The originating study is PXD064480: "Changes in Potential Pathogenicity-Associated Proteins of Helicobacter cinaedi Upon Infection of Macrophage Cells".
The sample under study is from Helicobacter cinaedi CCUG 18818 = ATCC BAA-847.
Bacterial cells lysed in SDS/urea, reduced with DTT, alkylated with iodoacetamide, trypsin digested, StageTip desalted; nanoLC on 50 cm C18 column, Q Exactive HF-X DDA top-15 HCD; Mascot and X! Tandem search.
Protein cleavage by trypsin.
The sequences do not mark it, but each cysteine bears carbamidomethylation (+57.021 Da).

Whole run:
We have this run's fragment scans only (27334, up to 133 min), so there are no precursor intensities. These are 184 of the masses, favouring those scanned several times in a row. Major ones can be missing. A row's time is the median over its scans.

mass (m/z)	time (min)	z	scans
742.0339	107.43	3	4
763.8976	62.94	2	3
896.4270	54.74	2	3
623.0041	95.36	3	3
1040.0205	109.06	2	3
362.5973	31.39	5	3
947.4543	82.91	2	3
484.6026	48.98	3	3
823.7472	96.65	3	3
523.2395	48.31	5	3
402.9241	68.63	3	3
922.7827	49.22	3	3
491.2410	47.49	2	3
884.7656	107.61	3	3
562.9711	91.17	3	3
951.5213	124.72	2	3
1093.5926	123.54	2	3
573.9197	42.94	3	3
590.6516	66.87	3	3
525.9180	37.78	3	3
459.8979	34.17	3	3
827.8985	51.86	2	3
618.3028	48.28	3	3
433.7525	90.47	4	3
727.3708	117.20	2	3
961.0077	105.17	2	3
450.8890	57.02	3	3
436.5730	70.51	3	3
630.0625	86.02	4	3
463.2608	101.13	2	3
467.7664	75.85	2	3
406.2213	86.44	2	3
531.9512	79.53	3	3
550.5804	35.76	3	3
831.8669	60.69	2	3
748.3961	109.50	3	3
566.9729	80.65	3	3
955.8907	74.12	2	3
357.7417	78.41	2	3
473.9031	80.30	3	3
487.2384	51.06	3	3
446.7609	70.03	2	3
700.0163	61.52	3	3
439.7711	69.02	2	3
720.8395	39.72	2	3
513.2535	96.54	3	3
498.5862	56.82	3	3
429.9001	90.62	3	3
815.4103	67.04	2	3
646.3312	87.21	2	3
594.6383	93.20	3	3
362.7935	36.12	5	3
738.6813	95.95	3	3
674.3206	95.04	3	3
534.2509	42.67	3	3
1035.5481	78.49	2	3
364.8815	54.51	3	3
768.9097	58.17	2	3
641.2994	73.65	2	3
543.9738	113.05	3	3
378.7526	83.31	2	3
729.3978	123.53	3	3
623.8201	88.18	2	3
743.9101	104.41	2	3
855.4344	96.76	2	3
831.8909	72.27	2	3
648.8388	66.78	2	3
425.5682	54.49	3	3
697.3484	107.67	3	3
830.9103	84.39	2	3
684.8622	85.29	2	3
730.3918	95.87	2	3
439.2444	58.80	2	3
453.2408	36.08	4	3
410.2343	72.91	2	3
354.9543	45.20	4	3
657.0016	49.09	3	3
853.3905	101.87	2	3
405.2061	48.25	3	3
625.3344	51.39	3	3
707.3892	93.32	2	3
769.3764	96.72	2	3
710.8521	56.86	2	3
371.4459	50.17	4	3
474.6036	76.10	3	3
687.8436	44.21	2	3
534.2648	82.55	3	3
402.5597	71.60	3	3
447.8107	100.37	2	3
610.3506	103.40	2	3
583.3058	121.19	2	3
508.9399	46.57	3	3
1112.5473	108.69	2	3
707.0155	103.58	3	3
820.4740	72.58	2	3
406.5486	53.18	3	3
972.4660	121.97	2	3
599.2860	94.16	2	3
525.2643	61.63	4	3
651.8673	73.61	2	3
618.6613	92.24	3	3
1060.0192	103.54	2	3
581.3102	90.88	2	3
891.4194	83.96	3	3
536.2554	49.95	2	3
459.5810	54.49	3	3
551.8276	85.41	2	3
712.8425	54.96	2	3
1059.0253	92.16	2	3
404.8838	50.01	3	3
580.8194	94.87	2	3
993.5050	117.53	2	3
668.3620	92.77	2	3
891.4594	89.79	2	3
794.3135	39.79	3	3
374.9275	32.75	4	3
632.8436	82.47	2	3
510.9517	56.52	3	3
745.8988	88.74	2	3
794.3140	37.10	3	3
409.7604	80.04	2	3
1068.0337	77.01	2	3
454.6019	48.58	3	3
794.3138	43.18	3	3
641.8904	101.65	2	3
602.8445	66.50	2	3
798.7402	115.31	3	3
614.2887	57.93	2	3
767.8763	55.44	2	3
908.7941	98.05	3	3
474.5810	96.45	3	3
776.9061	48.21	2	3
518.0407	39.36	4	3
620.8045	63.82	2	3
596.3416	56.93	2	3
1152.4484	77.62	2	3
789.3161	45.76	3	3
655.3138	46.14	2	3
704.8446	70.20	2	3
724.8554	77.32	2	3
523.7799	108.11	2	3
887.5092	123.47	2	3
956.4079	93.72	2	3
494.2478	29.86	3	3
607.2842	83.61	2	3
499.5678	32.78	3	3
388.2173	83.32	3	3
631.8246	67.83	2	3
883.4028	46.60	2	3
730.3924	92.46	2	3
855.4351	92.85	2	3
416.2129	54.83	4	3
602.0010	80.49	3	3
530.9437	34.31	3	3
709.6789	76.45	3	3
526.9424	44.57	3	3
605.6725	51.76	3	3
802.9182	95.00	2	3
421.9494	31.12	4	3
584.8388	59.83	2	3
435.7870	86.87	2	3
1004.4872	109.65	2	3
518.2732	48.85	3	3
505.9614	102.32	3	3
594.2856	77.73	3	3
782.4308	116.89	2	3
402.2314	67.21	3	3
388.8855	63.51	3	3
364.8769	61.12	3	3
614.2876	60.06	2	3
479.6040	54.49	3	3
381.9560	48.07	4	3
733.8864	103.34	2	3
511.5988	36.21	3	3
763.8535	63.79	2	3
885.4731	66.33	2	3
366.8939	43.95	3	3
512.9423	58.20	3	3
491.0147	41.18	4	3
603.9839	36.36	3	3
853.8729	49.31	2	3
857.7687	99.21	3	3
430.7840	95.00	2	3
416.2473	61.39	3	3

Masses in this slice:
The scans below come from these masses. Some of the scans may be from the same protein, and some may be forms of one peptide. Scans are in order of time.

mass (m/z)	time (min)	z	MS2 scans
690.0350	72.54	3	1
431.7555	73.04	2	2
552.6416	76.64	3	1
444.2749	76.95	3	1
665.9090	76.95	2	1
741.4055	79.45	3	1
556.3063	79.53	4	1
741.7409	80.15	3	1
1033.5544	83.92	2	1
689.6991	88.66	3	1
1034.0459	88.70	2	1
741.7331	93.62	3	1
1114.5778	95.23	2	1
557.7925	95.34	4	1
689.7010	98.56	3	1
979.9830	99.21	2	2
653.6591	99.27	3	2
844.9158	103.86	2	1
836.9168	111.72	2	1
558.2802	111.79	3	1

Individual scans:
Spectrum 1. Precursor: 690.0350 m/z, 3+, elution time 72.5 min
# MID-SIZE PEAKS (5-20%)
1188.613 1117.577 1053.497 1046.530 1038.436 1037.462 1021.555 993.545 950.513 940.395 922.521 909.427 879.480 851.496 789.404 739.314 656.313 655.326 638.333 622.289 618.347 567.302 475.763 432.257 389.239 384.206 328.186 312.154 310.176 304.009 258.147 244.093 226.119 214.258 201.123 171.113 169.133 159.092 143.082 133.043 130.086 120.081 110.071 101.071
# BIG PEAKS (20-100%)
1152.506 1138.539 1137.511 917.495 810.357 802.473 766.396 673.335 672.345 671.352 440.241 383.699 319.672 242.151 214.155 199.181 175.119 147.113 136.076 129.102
Sequences that fit:
1. RPQANAQLAAEN(deam)IATQLEK selected as M+1, probability 90%
Protein: Small ribosomal subunit protein uS3 (rpsC, A0AAI8MLI8)
Annotated peaks:
| m/z | ion |
|---|---|
| 101.071 | Q immonium |
| 129.102 | y1-H2O |
| 130.086 | y1-NH3 |
| 143.082 | int(AA) |
| 147.113 | y1 |
| 214.155 | int(QL-CO) |
| 226.119 | int(PQ) |
| 242.151 | int(QL) |
| 258.147 | y2-H2O |
| 319.672 | b6++ |
| 383.699 | b7++ |
| 389.239 | y3 |
| 440.241 | b8++ |
| 475.763 | b9++ |
| 567.302 | b5 |
| 618.347 | y5 |
| 638.333 | b6 |
| 766.396 | b7 |
| 802.473 | y7 |
| 879.480 | b8 |
| 917.495 | y8 |
| 922.521 | a9 |
| 950.513 | b9 |
| 1021.555 | b10 |
| 1046.530 | y9 |
| 1117.577 | y10 |
| 1188.613 | y11 |

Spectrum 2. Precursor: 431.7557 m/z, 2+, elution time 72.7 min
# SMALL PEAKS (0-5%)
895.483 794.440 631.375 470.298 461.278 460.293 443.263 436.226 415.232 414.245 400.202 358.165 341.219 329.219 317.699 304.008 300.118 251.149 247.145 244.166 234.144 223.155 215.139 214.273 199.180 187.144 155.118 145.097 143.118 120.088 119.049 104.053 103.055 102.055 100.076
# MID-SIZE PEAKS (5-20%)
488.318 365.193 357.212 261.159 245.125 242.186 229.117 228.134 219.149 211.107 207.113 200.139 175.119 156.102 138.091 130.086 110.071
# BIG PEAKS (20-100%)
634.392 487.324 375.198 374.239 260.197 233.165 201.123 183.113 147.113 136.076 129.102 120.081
Sequences that fit:
1. EVFINIK, probability 99%
Protein: Small ribosomal subunit protein uS3 (rpsC, A0AAI8MLI8)
Annotated peaks:
| m/z | ion |
|---|---|
| 102.055 | a1 |
| 120.081 | F immonium |
| 129.102 | y1-H2O |
| 130.086 | y1-NH3 |
| 147.113 | y1 |
| 200.139 | int(IN-CO) |
| 201.123 | a2 |
| 211.107 | b2-H2O |
| 219.149 | int(VF-CO) |
| 228.134 | int(IN) |
| 229.117 | b2 |
| 233.165 | int(FI-CO) |
| 242.186 | y2-H2O |
| 244.166 | y4++ |
| 247.145 | int(VF) |
| 260.197 | y2 |
| 261.159 | int(FI) |
| 317.699 | y5++ |
| 341.219 | int(INI) |
| 357.212 | y3-NH3 |
| 374.239 | y3 |
| 470.298 | y4-NH3 |
| 487.324 | y4 |
| 634.392 | y5 |

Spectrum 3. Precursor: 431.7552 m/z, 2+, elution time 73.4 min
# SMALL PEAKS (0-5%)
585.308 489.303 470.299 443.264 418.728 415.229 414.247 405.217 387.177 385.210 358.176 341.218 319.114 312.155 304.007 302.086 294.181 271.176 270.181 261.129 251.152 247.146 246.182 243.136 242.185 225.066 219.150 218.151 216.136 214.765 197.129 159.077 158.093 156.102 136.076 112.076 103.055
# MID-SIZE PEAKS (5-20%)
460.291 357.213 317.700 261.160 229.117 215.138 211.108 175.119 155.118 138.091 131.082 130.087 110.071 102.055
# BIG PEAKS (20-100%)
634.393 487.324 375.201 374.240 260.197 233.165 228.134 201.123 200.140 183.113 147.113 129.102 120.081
Same precursor as scan 2. The peaks in common include that scan's b2, y1, y2, y3, y4, y5 and y5++.
Sequences that fit:
1. EVFINIK, probability 99%
Protein: Small ribosomal subunit protein uS3 (rpsC, A0AAI8MLI8)
Annotated peaks:
| m/z | ion |
|---|---|
| 102.055 | a1 |
| 120.081 | F immonium |
| 129.102 | y1-H2O |
| 130.087 | y1-NH3 |
| 147.113 | y1 |
| 200.140 | int(IN-CO) |
| 201.123 | a2 |
| 211.108 | b2-H2O |
| 219.150 | int(VF-CO) |
| 228.134 | int(IN) |
| 229.117 | b2 |
| 233.165 | int(FI-CO) |
| 242.185 | y2-H2O |
| 247.146 | int(VF) |
| 260.197 | y2 |
| 261.160 | int(FI) |
| 317.700 | y5++ |
| 341.218 | int(INI) |
| 357.213 | y3-NH3 |
| 358.176 | b3-H2O |
| 374.240 | y3 |
| 375.201 | int(FIN) |
| 470.299 | y4-NH3 |
| 487.324 | y4 |
| 585.308 | b5-H2O |
| 634.393 | y5 |

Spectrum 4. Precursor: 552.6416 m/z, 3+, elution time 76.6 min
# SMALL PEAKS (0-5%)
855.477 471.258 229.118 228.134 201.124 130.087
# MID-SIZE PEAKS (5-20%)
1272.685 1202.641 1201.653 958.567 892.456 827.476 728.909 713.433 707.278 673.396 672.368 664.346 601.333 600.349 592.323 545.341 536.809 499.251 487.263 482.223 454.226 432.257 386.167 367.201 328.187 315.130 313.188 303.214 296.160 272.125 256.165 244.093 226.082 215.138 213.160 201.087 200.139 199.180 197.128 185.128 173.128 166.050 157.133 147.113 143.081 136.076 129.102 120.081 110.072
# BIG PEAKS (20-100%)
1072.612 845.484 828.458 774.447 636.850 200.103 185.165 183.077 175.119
Sequences that fit:
1. AQLAAENIATQLEKR, probability 99%
Protein: Small ribosomal subunit protein uS3 (rpsC, A0AAI8MLI8)
Annotated peaks:
| m/z | ion |
|---|---|
| 143.081 | int(AA) |
| 157.133 | int(LA-CO) |
| 175.119 | y1 |
| 183.077 | b2-NH3 |
| 185.128 | int(LA) |
| 200.103 | b2 |
| 200.139 | int(NI-CO) |
| 201.087 | int(AE) |
| 226.082 | int(EN-H2O) |
| 228.134 | int(NI) |
| 244.093 | int(EN) |
| 256.165 | int(LAA) |
| 272.125 | int(AAE) |
| 296.160 | b3-NH3 |
| 303.214 | y2 |
| 313.188 | b3 |
| 315.130 | int(AEN) |
| 367.201 | b4-NH3 |
| 386.167 | int(AAEN) |
| 432.257 | y3 |
| 536.809 | y9++ |
| 545.341 | y4 |
| 592.323 | y10-H2O++ |
| 601.333 | y10++ |
| 636.850 | y11++ |
| 672.368 | y12++ |
| 673.396 | y5 |
| 728.909 | y13++ |
| 774.447 | y6 |
| 827.476 | y7-H2O |
| 828.458 | y7-NH3 |
| 845.484 | y7 |
| 958.567 | y8 |
| 1072.612 | y9 |
| 1201.653 | y10 |
| 1272.685 | y11 |

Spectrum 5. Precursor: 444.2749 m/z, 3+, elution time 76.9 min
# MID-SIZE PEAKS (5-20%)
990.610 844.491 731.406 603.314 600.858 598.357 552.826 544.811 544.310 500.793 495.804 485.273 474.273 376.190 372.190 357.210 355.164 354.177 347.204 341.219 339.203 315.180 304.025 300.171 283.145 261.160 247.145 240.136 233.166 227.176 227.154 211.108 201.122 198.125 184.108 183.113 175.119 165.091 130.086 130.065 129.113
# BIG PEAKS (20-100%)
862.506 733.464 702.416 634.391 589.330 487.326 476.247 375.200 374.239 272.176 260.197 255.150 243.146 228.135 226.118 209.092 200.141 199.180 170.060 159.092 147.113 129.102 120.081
Compared with scan 2, this peptide measures about 468.31 Da heavier. The peaks in common include scan 2's y1, y2, y3, y4 and y5.
Sequences that fit:
1. ILNKEVFINIK, probability 99%
Protein: Small ribosomal subunit protein uS3 (rpsC, A0AAI8MLI8)
Annotated peaks:
| m/z | ion |
|---|---|
| 120.081 | F immonium |
| 129.102 | y1-H2O |
| 130.086 | y1-NH3 |
| 147.113 | y1 |
| 199.180 | a2 |
| 227.176 | b2 |
| 260.197 | y2 |
| 341.219 | b3 |
| 354.177 | int(NKE-H2O) |
| 357.210 | y3-NH3 |
| 372.190 | int(NKE) |
| 374.239 | y3 |
| 375.200 | int(FIN) |
| 376.190 | int(EVF) |
| 474.273 | int(VFIN) |
| 485.273 | int(LNKE) |
| 487.326 | y4 |
| 495.804 | y8++ |
| 544.310 | y9-NH3++ |
| 544.811 | y9-NH3++ 13C |
| 552.826 | y9++ |
| 598.357 | b5 |
| 600.858 | y10-NH3++ |
| 634.391 | y5 |
| 733.464 | y6 |
| 844.491 | b7 |
| 862.506 | y7 |
| 990.610 | y8 |
Apparently also in the isolation window: WLLEATR, charge 2, m/z 444.75; its peaks: y1 175.119, b2 300.171, y3 347.204, y4 476.247, y5 589.330, y6 702.416

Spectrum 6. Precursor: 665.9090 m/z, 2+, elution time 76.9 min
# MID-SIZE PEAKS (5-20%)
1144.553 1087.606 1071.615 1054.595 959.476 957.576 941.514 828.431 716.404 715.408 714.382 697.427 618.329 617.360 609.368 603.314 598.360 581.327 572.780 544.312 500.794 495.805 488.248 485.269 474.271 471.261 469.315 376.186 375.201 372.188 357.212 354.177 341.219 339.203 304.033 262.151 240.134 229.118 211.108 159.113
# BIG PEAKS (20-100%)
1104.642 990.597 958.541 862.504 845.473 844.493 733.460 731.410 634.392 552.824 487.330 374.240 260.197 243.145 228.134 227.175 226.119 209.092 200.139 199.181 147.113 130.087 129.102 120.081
The same neutral mass as scan 5, at another charge and at about the same time. Shared peaks include scan 5's y2, y3, y5, y6, y7, y8, y8++ and y9++.
Sequences that fit:
1. ILNKEVFINIK, probability 99%
Protein: Small ribosomal subunit protein uS3 (rpsC, A0AAI8MLI8)
Annotated peaks:
| m/z | ion |
|---|---|
| 120.081 | F immonium |
| 129.102 | y1-H2O |
| 130.087 | y1-NH3 |
| 147.113 | y1 |
| 199.181 | a2 |
| 200.139 | int(LN-CO) |
| 211.108 | int(EV-H2O) |
| 227.175 | b2 |
| 228.134 | int(LN) |
| 229.118 | int(EV) |
| 243.145 | int(NK) |
| 260.197 | y2 |
| 341.219 | b3 |
| 354.177 | int(NKE-H2O) |
| 357.212 | y3-NH3 |
| 372.188 | int(NKE) |
| 374.240 | y3 |
| 375.201 | int(FIN) |
| 376.186 | int(EVF) |
| 469.315 | b4 |
| 474.271 | int(VFIN) |
| 485.269 | int(LNKE) |
| 495.805 | y8++ |
| 544.312 | y9-NH3++ |
| 552.824 | y9++ |
| 581.327 | b5-NH3 |
| 598.360 | b5 |
| 609.368 | y10++ |
| 617.360 | y5-NH3 |
| 634.392 | y5 |
| 697.427 | b6 |
| 733.460 | y6 |
| 844.493 | b7 |
| 845.473 | y7-NH3 |
| 862.504 | y7 |
| 957.576 | b8 |
| 990.597 | y8 |
| 1054.595 | b9-NH3 |
| 1071.615 | b9 |
| 1087.606 | y9-NH3 |
| 1104.642 | y9 |

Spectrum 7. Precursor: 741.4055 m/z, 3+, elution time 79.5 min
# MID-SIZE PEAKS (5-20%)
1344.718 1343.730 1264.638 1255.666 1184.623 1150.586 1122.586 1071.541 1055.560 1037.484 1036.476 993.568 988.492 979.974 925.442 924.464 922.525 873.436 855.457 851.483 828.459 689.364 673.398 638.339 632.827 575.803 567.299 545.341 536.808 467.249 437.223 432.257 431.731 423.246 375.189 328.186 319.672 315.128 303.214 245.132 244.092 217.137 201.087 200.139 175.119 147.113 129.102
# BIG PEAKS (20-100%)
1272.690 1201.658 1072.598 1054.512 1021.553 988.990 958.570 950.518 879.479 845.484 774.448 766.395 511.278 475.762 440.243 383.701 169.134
Compared with scan 4, the neutral mass is about 566.29 Da heavier. Shared peaks include that scan's y4, y5, y6, y7, y8, y9++, y10 and y11. Moved by the same mass: that scan's b2 to 766.395 (b7 here), b3 to 879.479 (b8 here).
Sequences that fit:
1. RPQANAQLAAENIATQLEKR, probability 99%
Protein: Small ribosomal subunit protein uS3 (rpsC, A0AAI8MLI8)
Annotated peaks:
| m/z | ion |
|---|---|
| 175.119 | y1 |
| 201.087 | int(AE) |
| 244.092 | int(EN) |
| 303.214 | y2 |
| 315.128 | int(AEN) |
| 319.672 | b6++ |
| 375.189 | b7-NH3++ |
| 383.701 | b7++ |
| 423.246 | y7++ |
| 431.731 | b8-NH3++ |
| 432.257 | y3 |
| 440.243 | b8++ |
| 467.249 | b9-NH3++ |
| 475.762 | b9++ |
| 511.278 | b10++ |
| 536.808 | y9++ |
| 545.341 | y4 |
| 567.299 | b5 |
| 575.803 | b11++ |
| 632.827 | b12++ |
| 638.339 | b6 |
| 673.398 | y5 |
| 689.364 | b13++ |
| 766.395 | b7 |
| 774.448 | y6 |
| 828.459 | y15++ |
| 845.484 | y7 |
| 851.483 | a8 |
| 879.479 | b8 |
| 922.525 | a9 |
| 950.518 | b9 |
| 958.570 | y8 |
| 1021.553 | b10 |
| 1150.586 | b11 |
| 1184.623 | y10-NH3 |
| 1201.658 | y10 |
| 1255.666 | y11-NH3 |
| 1264.638 | b12 |
| 1272.690 | y11 |
| 1343.730 | y12 |

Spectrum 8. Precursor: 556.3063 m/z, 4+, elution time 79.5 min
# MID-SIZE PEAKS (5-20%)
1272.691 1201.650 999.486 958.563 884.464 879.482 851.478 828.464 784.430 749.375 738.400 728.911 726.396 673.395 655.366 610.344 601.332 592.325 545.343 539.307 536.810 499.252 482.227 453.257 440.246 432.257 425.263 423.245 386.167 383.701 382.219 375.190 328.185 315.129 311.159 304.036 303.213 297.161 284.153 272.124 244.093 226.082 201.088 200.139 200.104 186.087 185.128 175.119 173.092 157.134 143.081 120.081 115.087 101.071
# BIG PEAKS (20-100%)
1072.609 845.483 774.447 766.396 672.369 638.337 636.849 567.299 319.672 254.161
The same neutral mass as scan 7, in a different charge state and at about the same time. Recurring here: that scan's y6, y7, y7++, y8, y9++, y10, y11 and y15++.
Sequences that fit:
1. RPQANAQLAAENIATQLEKR, probability 99%
Protein: Small ribosomal subunit protein uS3 (rpsC, A0AAI8MLI8)
Annotated peaks:
| m/z | ion |
|---|---|
| 101.071 | Q immonium |
| 115.087 | int(AA-CO) |
| 143.081 | int(AA) |
| 157.134 | int(LA-CO) |
| 173.092 | int(AT) |
| 175.119 | y1 |
| 185.128 | int(LA) |
| 186.087 | int(AN) |
| 200.104 | int(QA) |
| 201.088 | int(AE) |
| 226.082 | int(EN-H2O) |
| 244.093 | int(EN) |
| 254.161 | b2 |
| 272.124 | int(AAE) |
| 284.153 | b5++ |
| 303.213 | y2 |
| 311.159 | b6-NH3++ |
| 315.129 | int(AEN) |
| 319.672 | b6++ |
| 375.190 | b7-NH3++ |
| 382.219 | b3 |
| 383.701 | b7++ |
| 386.167 | int(AAEN) |
| 423.245 | y7++ |
| 425.263 | a4 |
| 432.257 | y3 |
| 440.246 | b8++ |
| 453.257 | b4 |
| 536.810 | y9++ |
| 539.307 | a5 |
| 545.343 | y4 |
| 567.299 | b5 |
| 592.325 | y10-H2O++ |
| 601.332 | y10++ |
| 610.344 | a6 |
| 636.849 | y11++ |
| 638.337 | b6 |
| 672.369 | y12++ |
| 673.395 | y5 |
| 728.911 | y13++ |
| 738.400 | a7 |
| 749.375 | b7-NH3 |
| 766.396 | b7 |
| 774.447 | y6 |
| 784.430 | y14-NH3++ |
| 828.464 | y15++ |
| 845.483 | y7 |
| 879.482 | b8 |
| 958.563 | y8 |
| 1072.609 | y9 |
| 1201.650 | y10 |
| 1272.691 | y11 |

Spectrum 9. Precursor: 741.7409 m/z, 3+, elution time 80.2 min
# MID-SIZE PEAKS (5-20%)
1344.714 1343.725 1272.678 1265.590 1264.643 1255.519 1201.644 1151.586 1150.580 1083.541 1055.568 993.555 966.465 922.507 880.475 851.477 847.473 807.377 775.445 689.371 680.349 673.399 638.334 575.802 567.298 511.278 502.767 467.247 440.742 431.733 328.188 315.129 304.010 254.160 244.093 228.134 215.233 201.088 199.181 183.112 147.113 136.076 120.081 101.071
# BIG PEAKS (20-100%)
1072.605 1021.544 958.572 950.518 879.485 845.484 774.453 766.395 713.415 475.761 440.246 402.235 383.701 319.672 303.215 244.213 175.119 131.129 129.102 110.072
Sequences that fit:
1. RPQANAQLAAENIATQLEKR selected as M+1, probability 99%
Protein: Small ribosomal subunit protein uS3 (rpsC, A0AAI8MLI8)
Annotated peaks:
| m/z | ion |
|---|---|
| 101.071 | Q immonium |
| 175.119 | y1 |
| 201.088 | int(AE) |
| 228.134 | int(NI) |
| 244.093 | int(EN) |
| 254.160 | b2 |
| 303.215 | y2 |
| 315.129 | int(AEN) |
| 319.672 | b6++ |
| 383.701 | b7++ |
| 431.733 | b8-NH3++ |
| 440.246 | b8++ |
| 467.247 | b9-NH3++ |
| 475.761 | b9++ |
| 502.767 | b10-NH3++ |
| 511.278 | b10++ |
| 567.298 | b5 |
| 575.802 | b11++ |
| 638.334 | b6 |
| 673.399 | y5 |
| 680.349 | b13-H2O++ |
| 689.371 | b13++ |
| 766.395 | b7 |
| 774.453 | y6 |
| 845.484 | y7 |
| 879.485 | b8 |
| 950.518 | b9 |
| 958.572 | y8 |
| 993.555 | a10 |
| 1021.544 | b10 |
| 1055.568 | y9-NH3 |
| 1072.605 | y9 |
| 1150.580 | b11 |
| 1151.586 | b11 13C |
| 1201.644 | y10 |
| 1264.643 | b12 |
| 1272.678 | y11 |
| 1343.725 | y12 |

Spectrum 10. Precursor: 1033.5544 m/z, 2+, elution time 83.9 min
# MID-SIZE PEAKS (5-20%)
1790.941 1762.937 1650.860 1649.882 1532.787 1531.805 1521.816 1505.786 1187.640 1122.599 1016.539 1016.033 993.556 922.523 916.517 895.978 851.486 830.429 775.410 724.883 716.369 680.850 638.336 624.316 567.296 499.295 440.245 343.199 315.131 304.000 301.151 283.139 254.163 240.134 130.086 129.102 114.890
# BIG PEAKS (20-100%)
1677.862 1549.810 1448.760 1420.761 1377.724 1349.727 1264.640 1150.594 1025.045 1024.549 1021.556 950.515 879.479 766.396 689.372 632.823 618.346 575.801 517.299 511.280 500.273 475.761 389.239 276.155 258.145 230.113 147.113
Relative to scan 7, the neutral mass is about 156.10 Da lighter. Shared peaks include scan 7's b9, b9++, b10, b10++, b11, b11++, b12 and b12++. Shifted by that mass: scan 7's y2 to 147.113 (y1 here), y3 to 276.155 (y2 here), y4 to 389.239 (y3 here), y5 to 517.299 (y4 here), y6 to 618.346 (y5 here).
Sequences that fit:
1. RPQANAQLAAENIATQLEK, probability 99%
Protein: Small ribosomal subunit protein uS3 (rpsC, A0AAI8MLI8)
Annotated peaks:
| m/z | ion |
|---|---|
| 129.102 | y1-H2O |
| 130.086 | y1-NH3 |
| 147.113 | y1 |
| 230.113 | int(TQ) |
| 254.163 | b2 |
| 258.145 | y2-H2O |
| 276.155 | y2 |
| 283.139 | int(ATQ-H2O) |
| 301.151 | int(ATQ) |
| 315.131 | int(AEN) |
| 343.199 | int(TQL) |
| 389.239 | y3 |
| 475.761 | b9++ |
| 500.273 | y4-NH3 |
| 511.280 | b10++ |
| 517.299 | y4 |
| 567.296 | b5 |
| 575.801 | b11++ |
| 618.346 | y5 |
| 624.316 | b12-NH3++ |
| 632.823 | b12++ |
| 638.336 | b6 |
| 680.850 | b13-NH3++ |
| 716.369 | b14-NH3++ |
| 724.883 | b14++ |
| 766.396 | b7 |
| 775.410 | b15++ |
| 830.429 | b16-H2O++ |
| 851.486 | a8 |
| 879.479 | b8 |
| 895.978 | b17++ |
| 916.517 | y8 |
| 922.523 | a9 |
| 950.515 | b9 |
| 993.556 | a10 |
| 1021.556 | b10 |
| 1024.549 | p-H2O++ |
| 1025.045 | p-NH3++ |
| 1122.599 | a11 |
| 1150.594 | b11 |
| 1264.640 | b12 |
| 1349.727 | a13 |
| 1377.724 | b13 |
| 1420.761 | a14 |
| 1448.760 | b14 |
| 1521.816 | a15 |
| 1531.805 | b15-H2O |
| 1532.787 | b15-NH3 |
| 1549.810 | b15 |
| 1677.862 | b16 |
| 1790.941 | b17 |

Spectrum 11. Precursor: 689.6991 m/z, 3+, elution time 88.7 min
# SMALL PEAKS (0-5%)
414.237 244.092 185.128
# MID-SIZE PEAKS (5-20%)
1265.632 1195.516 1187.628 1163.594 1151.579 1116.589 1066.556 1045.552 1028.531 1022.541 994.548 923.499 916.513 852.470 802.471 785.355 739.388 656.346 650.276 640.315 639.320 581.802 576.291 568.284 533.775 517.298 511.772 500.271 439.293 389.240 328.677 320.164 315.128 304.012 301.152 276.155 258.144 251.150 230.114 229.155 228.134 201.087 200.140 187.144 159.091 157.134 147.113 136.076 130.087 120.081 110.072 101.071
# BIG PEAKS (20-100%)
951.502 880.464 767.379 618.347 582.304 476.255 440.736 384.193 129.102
Compared with scan 10, this peptide measures about 0.98 Da heavier. The peaks in common include that scan's y1, y2, y3, y4, y5 and y8. Shifted by that mass: scan 10's b5 to 568.284, b6 to 639.320, b7 to 767.379, b8 to 880.464, b9 to 951.502.
Sequences that fit:
1. RPQAN(deam)AQLAAENIATQLEK, probability 90%
Protein: Small ribosomal subunit protein uS3 (rpsC, A0AAI8MLI8)
Annotated peaks:
| m/z | ion |
|---|---|
| 101.071 | Q immonium |
| 129.102 | y1-H2O |
| 130.087 | y1-NH3 |
| 147.113 | y1 |
| 157.134 | int(LA-CO) |
| 185.128 | int(LA) |
| 200.140 | int(NI-CO) |
| 201.087 | int(AE) |
| 228.134 | int(NI) |
| 230.114 | int(TQ) |
| 244.092 | int(EN) |
| 258.144 | y2-H2O |
| 276.155 | y2 |
| 301.152 | int(ATQ) |
| 315.128 | int(QAN(deam)) |
| 320.164 | b6++ |
| 384.193 | b7++ |
| 389.240 | y3 |
| 414.237 | int(IATQ) |
| 440.736 | b8++ |
| 476.255 | b9++ |
| 500.271 | y4-NH3 |
| 511.772 | b10++ |
| 517.298 | y4 |
| 568.284 | b5 |
| 576.291 | b11++ |
| 618.347 | y5 |
| 639.320 | b6 |
| 739.388 | a7 |
| 767.379 | b7 |
| 802.471 | y7 |
| 852.470 | a8 |
| 880.464 | b8 |
| 916.513 | y8 |
| 951.502 | b9 |
| 994.548 | a10 |
| 1022.541 | b10 |
| 1028.531 | y9-NH3 |
| 1045.552 | y9 |
| 1116.589 | y10 |
| 1151.579 | b11 |
| 1187.628 | y11 |
| 1265.632 | b12 |

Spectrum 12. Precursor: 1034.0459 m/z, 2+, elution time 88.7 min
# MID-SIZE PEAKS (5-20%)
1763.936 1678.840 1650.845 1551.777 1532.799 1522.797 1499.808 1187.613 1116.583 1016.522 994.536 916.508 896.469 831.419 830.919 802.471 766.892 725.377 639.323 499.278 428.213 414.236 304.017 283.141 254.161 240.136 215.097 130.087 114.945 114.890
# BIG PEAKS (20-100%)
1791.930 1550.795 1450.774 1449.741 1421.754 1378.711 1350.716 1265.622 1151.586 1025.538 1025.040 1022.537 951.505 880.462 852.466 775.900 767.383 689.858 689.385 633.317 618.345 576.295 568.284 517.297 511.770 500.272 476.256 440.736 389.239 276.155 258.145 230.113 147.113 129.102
Same neutral mass as scan 11, in a different charge state and at about the same time. Shared peaks include scan 11's y2, y3, y4, y5, y7, y8, y10 and y11.
Sequences that fit:
1. RPQAN(deam)AQLAAENIATQLEK, probability 95%
Protein: Small ribosomal subunit protein uS3 (rpsC, A0AAI8MLI8)
Annotated peaks:
| m/z | ion |
|---|---|
| 129.102 | y1-H2O |
| 130.087 | y1-NH3 |
| 147.113 | y1 |
| 230.113 | int(TQ) |
| 254.161 | b2 |
| 258.145 | y2-H2O |
| 276.155 | y2 |
| 389.239 | y3 |
| 414.236 | int(IATQ) |
| 428.213 | int(N(deam)AQL) |
| 476.256 | b9++ |
| 500.272 | y4-NH3 |
| 511.770 | b10++ |
| 517.297 | y4 |
| 568.284 | b5 |
| 576.295 | b11++ |
| 618.345 | y5 |
| 633.317 | b12++ |
| 639.323 | b6 |
| 689.385 | y6 |
| 689.858 | b13++ |
| 725.377 | b14++ |
| 766.892 | b15-H2O++ |
| 767.383 | b7 |
| 775.900 | b15++ |
| 802.471 | y7 |
| 830.919 | b16-H2O++ |
| 831.419 | b16-NH3++ |
| 852.466 | a8 |
| 880.462 | b8 |
| 896.469 | b17++ |
| 916.508 | y8 |
| 951.505 | b9 |
| 1022.537 | b10 |
| 1025.040 | p-H2O++ |
| 1025.538 | p-NH3++ |
| 1116.583 | y10 |
| 1151.586 | b11 |
| 1187.613 | y11 |
| 1265.622 | b12 |
| 1350.716 | a13 |
| 1378.711 | b13 |
| 1421.754 | a14 |
| 1449.741 | b14 |
| 1499.808 | y14 |
| 1522.797 | a15 |
| 1532.799 | b15-H2O |
| 1550.795 | b15 |
| 1678.840 | b16 |
| 1763.936 | a17 |
| 1791.930 | b17 |

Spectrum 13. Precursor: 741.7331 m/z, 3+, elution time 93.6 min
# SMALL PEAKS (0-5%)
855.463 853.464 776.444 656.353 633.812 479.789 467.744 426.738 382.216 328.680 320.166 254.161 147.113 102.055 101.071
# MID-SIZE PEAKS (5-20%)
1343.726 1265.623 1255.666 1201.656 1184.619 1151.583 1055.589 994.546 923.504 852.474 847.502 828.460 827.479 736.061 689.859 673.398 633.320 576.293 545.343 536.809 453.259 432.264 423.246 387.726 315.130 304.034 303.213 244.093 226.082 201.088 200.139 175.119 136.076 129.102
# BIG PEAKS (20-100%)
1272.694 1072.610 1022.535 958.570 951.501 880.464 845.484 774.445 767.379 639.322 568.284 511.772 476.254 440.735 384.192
Against scan 8, the neutral mass is about 0.98 Da heavier. The peaks in common include that scan's y7, y7++, y8, y9, y9++, y10, y11 and y15++. Moved by the same mass, divided by the ion's charge: scan 8's b5 to 568.284, b6 to 639.322, b6++ to 320.166, b7 to 767.379, b7++ to 384.192.
Sequences that fit:
1. RPQAN(deam)AQLAAENIATQLEKR, probability 98%
Protein: Small ribosomal subunit protein uS3 (rpsC, A0AAI8MLI8)
Annotated peaks:
| m/z | ion |
|---|---|
| 101.071 | Q immonium |
| 102.055 | E immonium |
| 175.119 | y1 |
| 201.088 | int(AE) |
| 226.082 | int(EN-H2O) |
| 244.093 | int(EN) |
| 254.161 | b2 |
| 303.213 | y2 |
| 315.130 | int(QAN(deam)) |
| 320.166 | b6++ |
| 382.216 | b3 |
| 384.192 | b7++ |
| 387.726 | y6++ |
| 423.246 | y7++ |
| 440.735 | b8++ |
| 453.259 | b4 |
| 467.744 | b9-NH3++ |
| 476.254 | b9++ |
| 479.789 | y8++ |
| 511.772 | b10++ |
| 536.809 | y9++ |
| 545.343 | y4 |
| 568.284 | b5 |
| 576.293 | b11++ |
| 633.320 | b12++ |
| 639.322 | b6 |
| 673.398 | y5 |
| 689.859 | b13++ |
| 736.061 | p-NH3+++ |
| 767.379 | b7 |
| 774.445 | y6 |
| 827.479 | y7-H2O |
| 828.460 | y15++ |
| 845.484 | y7 |
| 852.474 | a8 |
| 880.464 | b8 |
| 923.504 | a9 |
| 951.501 | b9 |
| 958.570 | y8 |
| 994.546 | a10 |
| 1022.535 | b10 |
| 1055.589 | y9-NH3 |
| 1072.610 | y9 |
| 1151.583 | b11 |
| 1184.619 | y10-NH3 |
| 1201.656 | y10 |
| 1255.666 | y11-NH3 |
| 1265.623 | b12 |
| 1272.694 | y11 |
| 1343.726 | y12 |

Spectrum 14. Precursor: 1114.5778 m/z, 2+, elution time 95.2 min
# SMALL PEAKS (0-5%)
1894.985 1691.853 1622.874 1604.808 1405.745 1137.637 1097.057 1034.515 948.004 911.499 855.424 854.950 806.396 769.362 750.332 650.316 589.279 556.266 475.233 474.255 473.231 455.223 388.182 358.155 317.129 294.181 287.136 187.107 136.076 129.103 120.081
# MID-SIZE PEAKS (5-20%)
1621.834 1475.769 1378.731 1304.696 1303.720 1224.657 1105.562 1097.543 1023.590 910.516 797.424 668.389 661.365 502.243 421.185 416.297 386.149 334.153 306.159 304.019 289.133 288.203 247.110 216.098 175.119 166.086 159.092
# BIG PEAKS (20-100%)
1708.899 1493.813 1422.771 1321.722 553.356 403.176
Sequences that fit:
1. WFSVSQATPSNILEDHKIR, probability 99%
Protein: Small ribosomal subunit protein uS3 (rpsC, A0AAI8MLI8)
Annotated peaks:
| m/z | ion |
|---|---|
| 120.081 | F immonium |
| 159.092 | W immonium |
| 175.119 | y1 |
| 187.107 | int(SV) |
| 216.098 | int(SQ) |
| 287.136 | int(SQA) |
| 288.203 | y2 |
| 306.159 | a2 |
| 334.153 | b2 |
| 388.182 | int(SQAT) |
| 403.176 | b3-H2O |
| 416.297 | y3 |
| 421.185 | b3 |
| 502.243 | b4-H2O |
| 553.356 | y4 |
| 589.279 | b5-H2O |
| 661.365 | y11++ |
| 668.389 | y5 |
| 797.424 | y6 |
| 806.396 | b7 |
| 854.950 | y15++ |
| 910.516 | y7 |
| 948.004 | y17++ |
| 1023.590 | y8 |
| 1105.562 | p-H2O++ |
| 1137.637 | y9 |
| 1224.657 | y10 |
| 1303.720 | y11-H2O |
| 1304.696 | y11-NH3 |
| 1321.722 | y11 |
| 1405.745 | y12-NH3 |
| 1422.771 | y12 |
| 1493.813 | y13 |
| 1691.853 | y15-NH3 |
| 1708.899 | y15 |
| 1894.985 | y17 |

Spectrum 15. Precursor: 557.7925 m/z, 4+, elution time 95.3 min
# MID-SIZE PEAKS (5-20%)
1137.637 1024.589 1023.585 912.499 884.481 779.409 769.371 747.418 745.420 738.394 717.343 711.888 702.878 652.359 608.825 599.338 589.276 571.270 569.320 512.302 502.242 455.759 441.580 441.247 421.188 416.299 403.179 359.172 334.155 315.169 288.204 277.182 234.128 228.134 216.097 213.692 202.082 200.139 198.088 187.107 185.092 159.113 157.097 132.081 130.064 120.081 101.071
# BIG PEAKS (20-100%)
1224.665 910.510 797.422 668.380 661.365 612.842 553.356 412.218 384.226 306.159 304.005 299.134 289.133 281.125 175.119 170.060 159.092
The same neutral mass as scan 14, in a different charge state and at about the same time. Shared peaks include scan 14's y4, y5, y6, y7, y8, y9, y10 and y11++.
Sequences that fit:
1. WFSVSQATPSNILEDHKIR, probability 99%
Protein: Small ribosomal subunit protein uS3 (rpsC, A0AAI8MLI8)
Annotated peaks:
| m/z | ion |
|---|---|
| 101.071 | Q immonium |
| 120.081 | F immonium |
| 157.097 | int(PS-CO) |
| 159.092 | W immonium |
| 159.113 | int(SV-CO) |
| 175.119 | y1 |
| 185.092 | int(PS) |
| 187.107 | int(SV) |
| 198.088 | int(SQ-H2O) |
| 200.139 | y3-NH3++ |
| 202.082 | int(SN) |
| 216.097 | int(SQ) |
| 228.134 | int(NI) |
| 277.182 | y4++ |
| 281.125 | int(PSN-H2O) |
| 288.204 | y2 |
| 299.134 | int(PSN) |
| 306.159 | a2 |
| 315.169 | int(VSQ) |
| 334.155 | b2 |
| 403.179 | b3-H2O |
| 412.218 | int(PSNI) |
| 416.299 | y3 |
| 421.188 | b3 |
| 441.247 | y11+++ |
| 441.580 | y11+++ 13C |
| 455.759 | y7++ |
| 502.242 | b4-H2O |
| 512.302 | y8++ |
| 553.356 | y4 |
| 569.320 | y9++ |
| 589.276 | b5-H2O |
| 612.842 | y10++ |
| 652.359 | y11-H2O++ |
| 661.365 | y11++ |
| 668.380 | y5 |
| 702.878 | y12-H2O++ |
| 711.888 | y12++ |
| 717.343 | b6-H2O |
| 738.394 | y13-H2O++ |
| 747.418 | y13++ |
| 779.409 | y6-H2O |
| 797.422 | y6 |
| 910.510 | y7 |
| 1023.585 | y8 |
| 1024.589 | y8 13C |
| 1137.637 | y9 |
| 1224.665 | y10 |

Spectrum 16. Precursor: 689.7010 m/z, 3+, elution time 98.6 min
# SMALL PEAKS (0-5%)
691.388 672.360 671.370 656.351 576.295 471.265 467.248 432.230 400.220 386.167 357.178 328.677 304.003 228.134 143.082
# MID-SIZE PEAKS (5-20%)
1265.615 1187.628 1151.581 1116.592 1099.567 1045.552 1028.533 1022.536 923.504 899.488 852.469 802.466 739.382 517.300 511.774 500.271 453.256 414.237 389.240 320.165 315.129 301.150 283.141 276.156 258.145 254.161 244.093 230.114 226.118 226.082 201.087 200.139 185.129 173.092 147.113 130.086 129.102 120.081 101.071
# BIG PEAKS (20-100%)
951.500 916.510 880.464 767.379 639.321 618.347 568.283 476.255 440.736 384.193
The same neutral mass as scan 12, at another charge, but 10 min later. Shared peaks include that scan's y2, y3, y4, y5, y7, y8, y10 and y11.
Sequences that fit:
1. RPQAN(deam)AQLAAENIATQLEK, probability 99%
Protein: Small ribosomal subunit protein uS3 (rpsC, A0AAI8MLI8)
Annotated peaks:
| m/z | ion |
|---|---|
| 101.071 | Q immonium |
| 129.102 | y1-H2O |
| 130.086 | y1-NH3 |
| 143.082 | int(AA) |
| 147.113 | y1 |
| 173.092 | int(AT) |
| 185.129 | int(LA) |
| 200.139 | int(NI-CO) |
| 201.087 | int(AE) |
| 226.082 | int(EN-H2O) |
| 226.118 | int(PQ) |
| 228.134 | int(NI) |
| 230.114 | int(TQ) |
| 244.093 | int(EN) |
| 254.161 | b2 |
| 258.145 | y2-H2O |
| 276.156 | y2 |
| 283.141 | int(ATQ-H2O) |
| 301.150 | int(ATQ) |
| 315.129 | int(QAN(deam)) |
| 320.165 | b6++ |
| 357.178 | int(ENI) |
| 384.193 | b7++ |
| 386.167 | int(QAN(deam)A) |
| 389.240 | y3 |
| 400.220 | int(NIAT) |
| 414.237 | int(IATQ) |
| 440.736 | b8++ |
| 453.256 | b4 |
| 467.248 | b9-H2O++ |
| 476.255 | b9++ |
| 500.271 | y4-NH3 |
| 511.774 | b10++ |
| 517.300 | y4 |
| 568.283 | b5 |
| 576.295 | b11++ |
| 618.347 | y5 |
| 639.321 | b6 |
| 671.370 | y6-H2O |
| 672.360 | y6-NH3 |
| 739.382 | a7 |
| 767.379 | b7 |
| 802.466 | y7 |
| 852.469 | a8 |
| 880.464 | b8 |
| 899.488 | y8-NH3 |
| 916.510 | y8 |
| 923.504 | a9 |
| 951.500 | b9 |
| 1022.536 | b10 |
| 1028.533 | y9-NH3 |
| 1045.552 | y9 |
| 1099.567 | y10-NH3 |
| 1116.592 | y10 |
| 1151.581 | b11 |
| 1187.628 | y11 |
| 1265.615 | b12 |

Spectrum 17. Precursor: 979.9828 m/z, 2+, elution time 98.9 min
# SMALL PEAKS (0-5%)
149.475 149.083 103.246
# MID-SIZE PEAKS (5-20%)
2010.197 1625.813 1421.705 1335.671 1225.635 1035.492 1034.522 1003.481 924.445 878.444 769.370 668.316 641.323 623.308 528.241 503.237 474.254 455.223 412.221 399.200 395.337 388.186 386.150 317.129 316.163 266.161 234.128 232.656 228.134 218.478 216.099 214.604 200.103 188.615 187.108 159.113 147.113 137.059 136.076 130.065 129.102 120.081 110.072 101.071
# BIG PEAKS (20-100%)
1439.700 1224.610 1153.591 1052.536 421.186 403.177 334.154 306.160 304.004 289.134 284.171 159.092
Compared with scan 15, this peptide measures about 269.19 Da lighter. Recurring here: that scan's b2 and b3. Shifted by that mass: that scan's y3 to 147.113 (y1 here), y4 to 284.171 (y2 here), y5 to 399.200 (y3 here), y6 to 528.241 (y4 here), y7 to 641.323 (y5 here).
Sequences that fit:
1. WFSVSQATPSNILEDHK, probability 99%
Protein: Small ribosomal subunit protein uS3 (rpsC, A0AAI8MLI8)
Annotated peaks:
| m/z | ion |
|---|---|
| 101.071 | Q immonium |
| 110.072 | H immonium |
| 120.081 | F immonium |
| 129.102 | y1-H2O |
| 147.113 | y1 |
| 159.092 | W immonium |
| 159.113 | int(SV-CO) |
| 187.108 | int(SV) |
| 200.103 | int(QA) |
| 216.099 | int(SQ) |
| 228.134 | int(NI) |
| 266.161 | y2-H2O |
| 284.171 | y2 |
| 306.160 | a2 |
| 334.154 | b2 |
| 399.200 | y3 |
| 403.177 | b3-H2O |
| 412.221 | int(PSNI) |
| 421.186 | b3 |
| 528.241 | y4 |
| 623.308 | y5-H2O |
| 641.323 | y5 |
| 1034.522 | y9-H2O |
| 1052.536 | y9 |
| 1153.591 | y10 |
| 1224.610 | y11 |
| 1335.671 | y12-NH3 |
| 1421.705 | y13-H2O |
| 1439.700 | y13 |
| 1625.813 | y15 |

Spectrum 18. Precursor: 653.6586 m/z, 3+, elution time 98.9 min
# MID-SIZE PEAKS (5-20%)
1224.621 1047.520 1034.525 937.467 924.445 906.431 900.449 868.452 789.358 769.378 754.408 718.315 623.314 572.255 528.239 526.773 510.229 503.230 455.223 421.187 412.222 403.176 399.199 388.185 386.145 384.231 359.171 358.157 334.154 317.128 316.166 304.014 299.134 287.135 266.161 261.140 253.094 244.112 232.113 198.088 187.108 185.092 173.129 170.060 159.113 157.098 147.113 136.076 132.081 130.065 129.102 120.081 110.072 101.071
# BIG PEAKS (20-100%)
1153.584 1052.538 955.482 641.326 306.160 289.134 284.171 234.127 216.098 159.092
Same neutral mass as scan 17, at another charge and at about the same time. Recurring here: that scan's y1, y2, y3, y4, y5, y9, y10 and y11.
Sequences that fit:
1. WFSVSQATPSNILEDHK, probability 99%
Protein: Small ribosomal subunit protein uS3 (rpsC, A0AAI8MLI8)
Annotated peaks:
| m/z | ion |
|---|---|
| 101.071 | Q immonium |
| 110.072 | H immonium |
| 120.081 | F immonium |
| 129.102 | y1-H2O |
| 147.113 | y1 |
| 157.098 | int(PS-CO) |
| 159.092 | W immonium |
| 159.113 | int(SV-CO) |
| 185.092 | int(PS) |
| 187.108 | int(SV) |
| 198.088 | int(SQ-H2O) |
| 216.098 | int(SQ) |
| 253.094 | int(DH) |
| 266.161 | y2-H2O |
| 284.171 | y2 |
| 287.135 | int(SQA) |
| 299.134 | int(PSN) |
| 306.160 | a2 |
| 334.154 | b2 |
| 388.185 | int(SQAT) |
| 399.199 | y3 |
| 403.176 | b3-H2O |
| 412.222 | int(PSNI) |
| 421.187 | b3 |
| 510.229 | y4-H2O |
| 526.773 | y9++ |
| 528.239 | y4 |
| 623.314 | y5-H2O |
| 641.326 | y5 |
| 718.315 | b6-NH3 |
| 754.408 | y6 |
| 789.358 | b7-NH3 |
| 868.452 | y7 |
| 937.467 | y8-H2O |
| 955.482 | y8 |
| 1034.525 | y9-H2O |
| 1052.538 | y9 |
| 1153.584 | y10 |
| 1224.621 | y11 |

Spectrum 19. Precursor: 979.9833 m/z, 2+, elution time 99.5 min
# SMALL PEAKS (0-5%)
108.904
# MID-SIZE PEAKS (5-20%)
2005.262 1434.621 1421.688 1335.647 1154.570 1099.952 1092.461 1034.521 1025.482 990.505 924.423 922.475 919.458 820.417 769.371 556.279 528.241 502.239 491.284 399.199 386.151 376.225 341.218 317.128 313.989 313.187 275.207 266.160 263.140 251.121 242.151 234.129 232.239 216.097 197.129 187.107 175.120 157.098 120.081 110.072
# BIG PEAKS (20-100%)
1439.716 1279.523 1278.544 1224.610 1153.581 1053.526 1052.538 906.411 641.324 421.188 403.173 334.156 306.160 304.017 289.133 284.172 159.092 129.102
Same precursor as scan 17. Shared peaks include scan 17's y2, y3, y4, y5, y9, y10, y11 and y13.
Sequences that fit:
1. WFSVSQATPSNILEDHK, probability 99%
Protein: Small ribosomal subunit protein uS3 (rpsC, A0AAI8MLI8)
Annotated peaks:
| m/z | ion |
|---|---|
| 110.072 | H immonium |
| 120.081 | F immonium |
| 129.102 | y1-H2O |
| 159.092 | W immonium |
| 187.107 | int(SV) |
| 216.097 | int(SQ) |
| 266.160 | y2-H2O |
| 284.172 | y2 |
| 306.160 | a2 |
| 334.156 | b2 |
| 341.218 | int(NIL) |
| 399.199 | y3 |
| 403.173 | b3-H2O |
| 421.188 | b3 |
| 502.239 | b4-H2O |
| 528.241 | y4 |
| 641.324 | y5 |
| 1034.521 | y9-H2O |
| 1052.538 | y9 |
| 1153.581 | y10 |
| 1224.610 | y11 |
| 1335.647 | y12-NH3 |
| 1439.716 | y13 |

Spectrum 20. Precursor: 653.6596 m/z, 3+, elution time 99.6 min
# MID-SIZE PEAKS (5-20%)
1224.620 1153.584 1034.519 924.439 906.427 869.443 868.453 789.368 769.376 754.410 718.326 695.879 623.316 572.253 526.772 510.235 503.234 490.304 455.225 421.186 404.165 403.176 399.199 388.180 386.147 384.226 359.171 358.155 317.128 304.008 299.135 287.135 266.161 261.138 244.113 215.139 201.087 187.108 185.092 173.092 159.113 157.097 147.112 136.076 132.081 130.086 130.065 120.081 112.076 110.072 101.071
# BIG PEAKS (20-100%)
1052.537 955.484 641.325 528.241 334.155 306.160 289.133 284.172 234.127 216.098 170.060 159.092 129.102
The same precursor as scan 18. The peaks in common include scan 18's y5, y6, y7, y8, y9, y9++, y10 and y11.
Sequences that fit:
1. WFSVSQATPSNILEDHK, probability 99%
Protein: Small ribosomal subunit protein uS3 (rpsC, A0AAI8MLI8)
Annotated peaks:
| m/z | ion |
|---|---|
| 101.071 | Q immonium |
| 110.072 | H immonium |
| 120.081 | F immonium |
| 129.102 | y1-H2O |
| 130.086 | y1-NH3 |
| 147.112 | y1 |
| 157.097 | int(PS-CO) |
| 159.092 | W immonium |
| 159.113 | int(SV-CO) |
| 173.092 | int(AT) |
| 185.092 | int(PS) |
| 187.108 | int(SV) |
| 216.098 | int(SQ) |
| 266.161 | y2-H2O |
| 284.172 | y2 |
| 287.135 | int(SQA) |
| 299.135 | int(PSN) |
| 306.160 | a2 |
| 334.155 | b2 |
| 388.180 | int(SQAT) |
| 399.199 | y3 |
| 403.176 | b3-H2O |
| 421.186 | b3 |
| 510.235 | y4-H2O |
| 526.772 | y9++ |
| 528.241 | y4 |
| 623.316 | y5-H2O |
| 641.325 | y5 |
| 718.326 | b6-NH3 |
| 754.410 | y6 |
| 868.453 | y7 |
| 955.484 | y8 |
| 1034.519 | y9-H2O |
| 1052.537 | y9 |
| 1153.584 | y10 |
| 1224.620 | y11 |

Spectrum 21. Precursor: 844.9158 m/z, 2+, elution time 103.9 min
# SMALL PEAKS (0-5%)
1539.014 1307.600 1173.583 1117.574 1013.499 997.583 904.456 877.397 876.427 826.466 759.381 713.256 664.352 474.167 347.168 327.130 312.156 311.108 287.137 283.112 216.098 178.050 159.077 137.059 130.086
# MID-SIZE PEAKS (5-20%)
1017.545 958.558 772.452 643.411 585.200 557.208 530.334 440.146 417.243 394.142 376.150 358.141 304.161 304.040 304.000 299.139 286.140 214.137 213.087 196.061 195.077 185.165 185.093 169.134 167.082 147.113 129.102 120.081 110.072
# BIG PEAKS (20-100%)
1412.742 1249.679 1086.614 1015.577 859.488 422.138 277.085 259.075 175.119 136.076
Sequences that fit:
1. EM(ox)YYAGVSEIIIER, probability 99%
Protein: Small ribosomal subunit protein uS3 (rpsC, A0AAI8MLI8)
Annotated peaks:
| m/z | ion |
|---|---|
| 136.076 | Y immonium |
| 175.119 | y1 |
| 213.087 | b2-CH4SO |
| 259.075 | b2-H2O |
| 277.085 | b2 |
| 283.112 | int(M(ox)Y-CO) |
| 287.137 | y2-NH3 |
| 304.161 | y2 |
| 311.108 | int(M(ox)Y) |
| 376.150 | b3-CH4SO |
| 417.243 | y3 |
| 422.138 | b3-H2O |
| 440.146 | b3 |
| 474.167 | int(M(ox)YY) |
| 530.334 | y4 |
| 585.200 | b4-H2O |
| 643.411 | y5 |
| 713.256 | b6-H2O |
| 772.452 | y6 |
| 859.488 | y7 |
| 958.558 | y8 |
| 1015.577 | y9 |
| 1086.614 | y10 |
| 1249.679 | y11 |
| 1412.742 | y12 |

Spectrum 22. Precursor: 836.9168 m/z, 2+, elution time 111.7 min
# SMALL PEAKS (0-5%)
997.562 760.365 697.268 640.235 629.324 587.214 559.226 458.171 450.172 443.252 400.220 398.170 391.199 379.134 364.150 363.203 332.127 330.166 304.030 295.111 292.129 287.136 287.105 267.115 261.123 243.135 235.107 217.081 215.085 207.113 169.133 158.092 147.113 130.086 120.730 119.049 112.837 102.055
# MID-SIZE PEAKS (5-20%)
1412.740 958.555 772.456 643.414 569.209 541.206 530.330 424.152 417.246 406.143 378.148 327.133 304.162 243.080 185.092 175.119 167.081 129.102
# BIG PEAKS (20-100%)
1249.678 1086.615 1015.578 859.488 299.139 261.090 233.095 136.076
Against scan 21, this peptide measures about 16.00 Da lighter. Shared peaks include scan 21's y5, y6, y7, y8, y9, y10, y11 and y12. Moved by the same mass: that scan's b2 to 261.090, b3 to 424.152.
Sequences that fit:
1. EMYYAGVSEIIIER, probability 99%
Protein: Small ribosomal subunit protein uS3 (rpsC, A0AAI8MLI8)
Annotated peaks:
| m/z | ion |
|---|---|
| 102.055 | a1 |
| 136.076 | Y immonium |
| 158.092 | y1-NH3 |
| 175.119 | y1 |
| 207.113 | int(YA-CO) |
| 217.081 | int(SE) |
| 233.095 | a2 |
| 235.107 | int(YA) |
| 243.080 | b2-H2O |
| 243.135 | int(EI) |
| 261.090 | b2 |
| 267.115 | int(MY-CO) |
| 287.136 | y2-NH3 |
| 292.129 | int(YAG) |
| 295.111 | int(MY) |
| 299.139 | int(YY-CO) |
| 304.162 | y2 |
| 327.133 | int(YY) |
| 330.166 | int(SEI) |
| 391.199 | int(YAGV) |
| 398.170 | int(YYA) |
| 400.220 | y3-NH3 |
| 406.143 | b3-H2O |
| 417.246 | y3 |
| 424.152 | b3 |
| 443.252 | int(SEII) |
| 458.171 | int(MYY) |
| 530.330 | y4 |
| 569.209 | b4-H2O |
| 587.214 | b4 |
| 643.414 | y5 |
| 697.268 | b6-H2O |
| 772.456 | y6 |
| 859.488 | y7 |
| 958.555 | y8 |
| 997.562 | y9-H2O |
| 1015.578 | y9 |
| 1086.615 | y10 |
| 1249.678 | y11 |
| 1412.740 | y12 |

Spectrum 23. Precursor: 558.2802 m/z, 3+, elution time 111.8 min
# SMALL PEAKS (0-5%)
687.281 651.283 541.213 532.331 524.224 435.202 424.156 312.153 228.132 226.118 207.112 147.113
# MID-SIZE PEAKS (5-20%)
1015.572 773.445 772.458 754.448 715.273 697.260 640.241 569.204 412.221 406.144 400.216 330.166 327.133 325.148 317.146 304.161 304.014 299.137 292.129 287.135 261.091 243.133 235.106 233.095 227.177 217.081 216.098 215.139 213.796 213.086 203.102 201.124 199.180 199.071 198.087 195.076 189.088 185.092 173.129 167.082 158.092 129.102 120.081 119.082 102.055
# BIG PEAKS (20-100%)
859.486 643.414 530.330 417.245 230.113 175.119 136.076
Same neutral mass as scan 22, in a different charge state and at about the same time. The peaks in common include that scan's y1, y2, y3, y4, y5, y6, y7 and y9.
Sequences that fit:
1. EMYYAGVSEIIIER, probability 99%
Protein: Small ribosomal subunit protein uS3 (rpsC, A0AAI8MLI8)
Annotated peaks:
| m/z | ion |
|---|---|
| 102.055 | a1 |
| 136.076 | Y immonium |
| 158.092 | y1-NH3 |
| 175.119 | y1 |
| 189.088 | int(SE-CO) |
| 199.071 | int(SE-H2O) |
| 199.180 | int(II-CO) |
| 207.112 | int(YA-CO) |
| 215.139 | int(EI-CO) |
| 217.081 | int(SE) |
| 227.177 | int(II) |
| 228.132 | int(AGV) |
| 233.095 | a2 |
| 235.106 | int(YA) |
| 243.133 | int(EI) |
| 261.091 | b2 |
| 287.135 | y2-NH3 |
| 292.129 | int(YAG) |
| 299.137 | int(YY-CO) |
| 304.161 | y2 |
| 312.153 | int(SEI-H2O) |
| 327.133 | int(YY) |
| 330.166 | int(SEI) |
| 400.216 | y3-NH3 |
| 406.144 | b3-H2O |
| 417.245 | y3 |
| 424.156 | b3 |
| 530.330 | y4 |
| 569.204 | b4-H2O |
| 640.241 | b5-H2O |
| 643.414 | y5 |
| 687.281 | a6 |
| 697.260 | b6-H2O |
| 715.273 | b6 |
| 754.448 | y6-H2O |
| 772.458 | y6 |
| 859.486 | y7 |
| 1015.572 | y9 |

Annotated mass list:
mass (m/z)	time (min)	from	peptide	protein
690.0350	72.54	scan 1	RPQANAQLAAEN(deam)IATQLEK selected as M+1	rpsC
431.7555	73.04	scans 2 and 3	EVFINIK	rpsC
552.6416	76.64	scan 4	AQLAAENIATQLEKR	rpsC
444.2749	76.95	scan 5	ILNKEVFINIK	rpsC
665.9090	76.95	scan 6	ILNKEVFINIK	rpsC
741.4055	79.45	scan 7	RPQANAQLAAENIATQLEKR	rpsC
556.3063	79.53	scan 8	RPQANAQLAAENIATQLEKR	rpsC
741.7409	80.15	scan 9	RPQANAQLAAENIATQLEKR selected as M+1	rpsC
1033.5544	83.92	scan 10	RPQANAQLAAENIATQLEK	rpsC
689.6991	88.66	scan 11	RPQAN(deam)AQLAAENIATQLEK	rpsC
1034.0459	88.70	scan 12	RPQAN(deam)AQLAAENIATQLEK	rpsC
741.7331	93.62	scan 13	RPQAN(deam)AQLAAENIATQLEKR	rpsC
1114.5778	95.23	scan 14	WFSVSQATPSNILEDHKIR	rpsC
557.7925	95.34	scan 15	WFSVSQATPSNILEDHKIR	rpsC
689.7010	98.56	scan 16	RPQAN(deam)AQLAAENIATQLEK	rpsC
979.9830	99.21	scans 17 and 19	WFSVSQATPSNILEDHK	rpsC
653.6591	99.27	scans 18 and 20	WFSVSQATPSNILEDHK	rpsC
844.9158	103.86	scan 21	EM(ox)YYAGVSEIIIER	rpsC
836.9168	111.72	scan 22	EMYYAGVSEIIIER	rpsC
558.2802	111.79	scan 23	EMYYAGVSEIIIER	rpsC

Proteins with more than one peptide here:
- Scans 1, 2, 3, 4, 5, 6, 7, 8, 9, 10, 11, 12, 13, 14, 15, 16, 17, 18, 19, 20, 21, 22 and 23: 8 peptides of Small ribosomal subunit protein uS3 (rpsC, A0AAI8MLI8). These scans cover residues 22-40, 46-59, 94-104 and 108-127 of its 235 residues.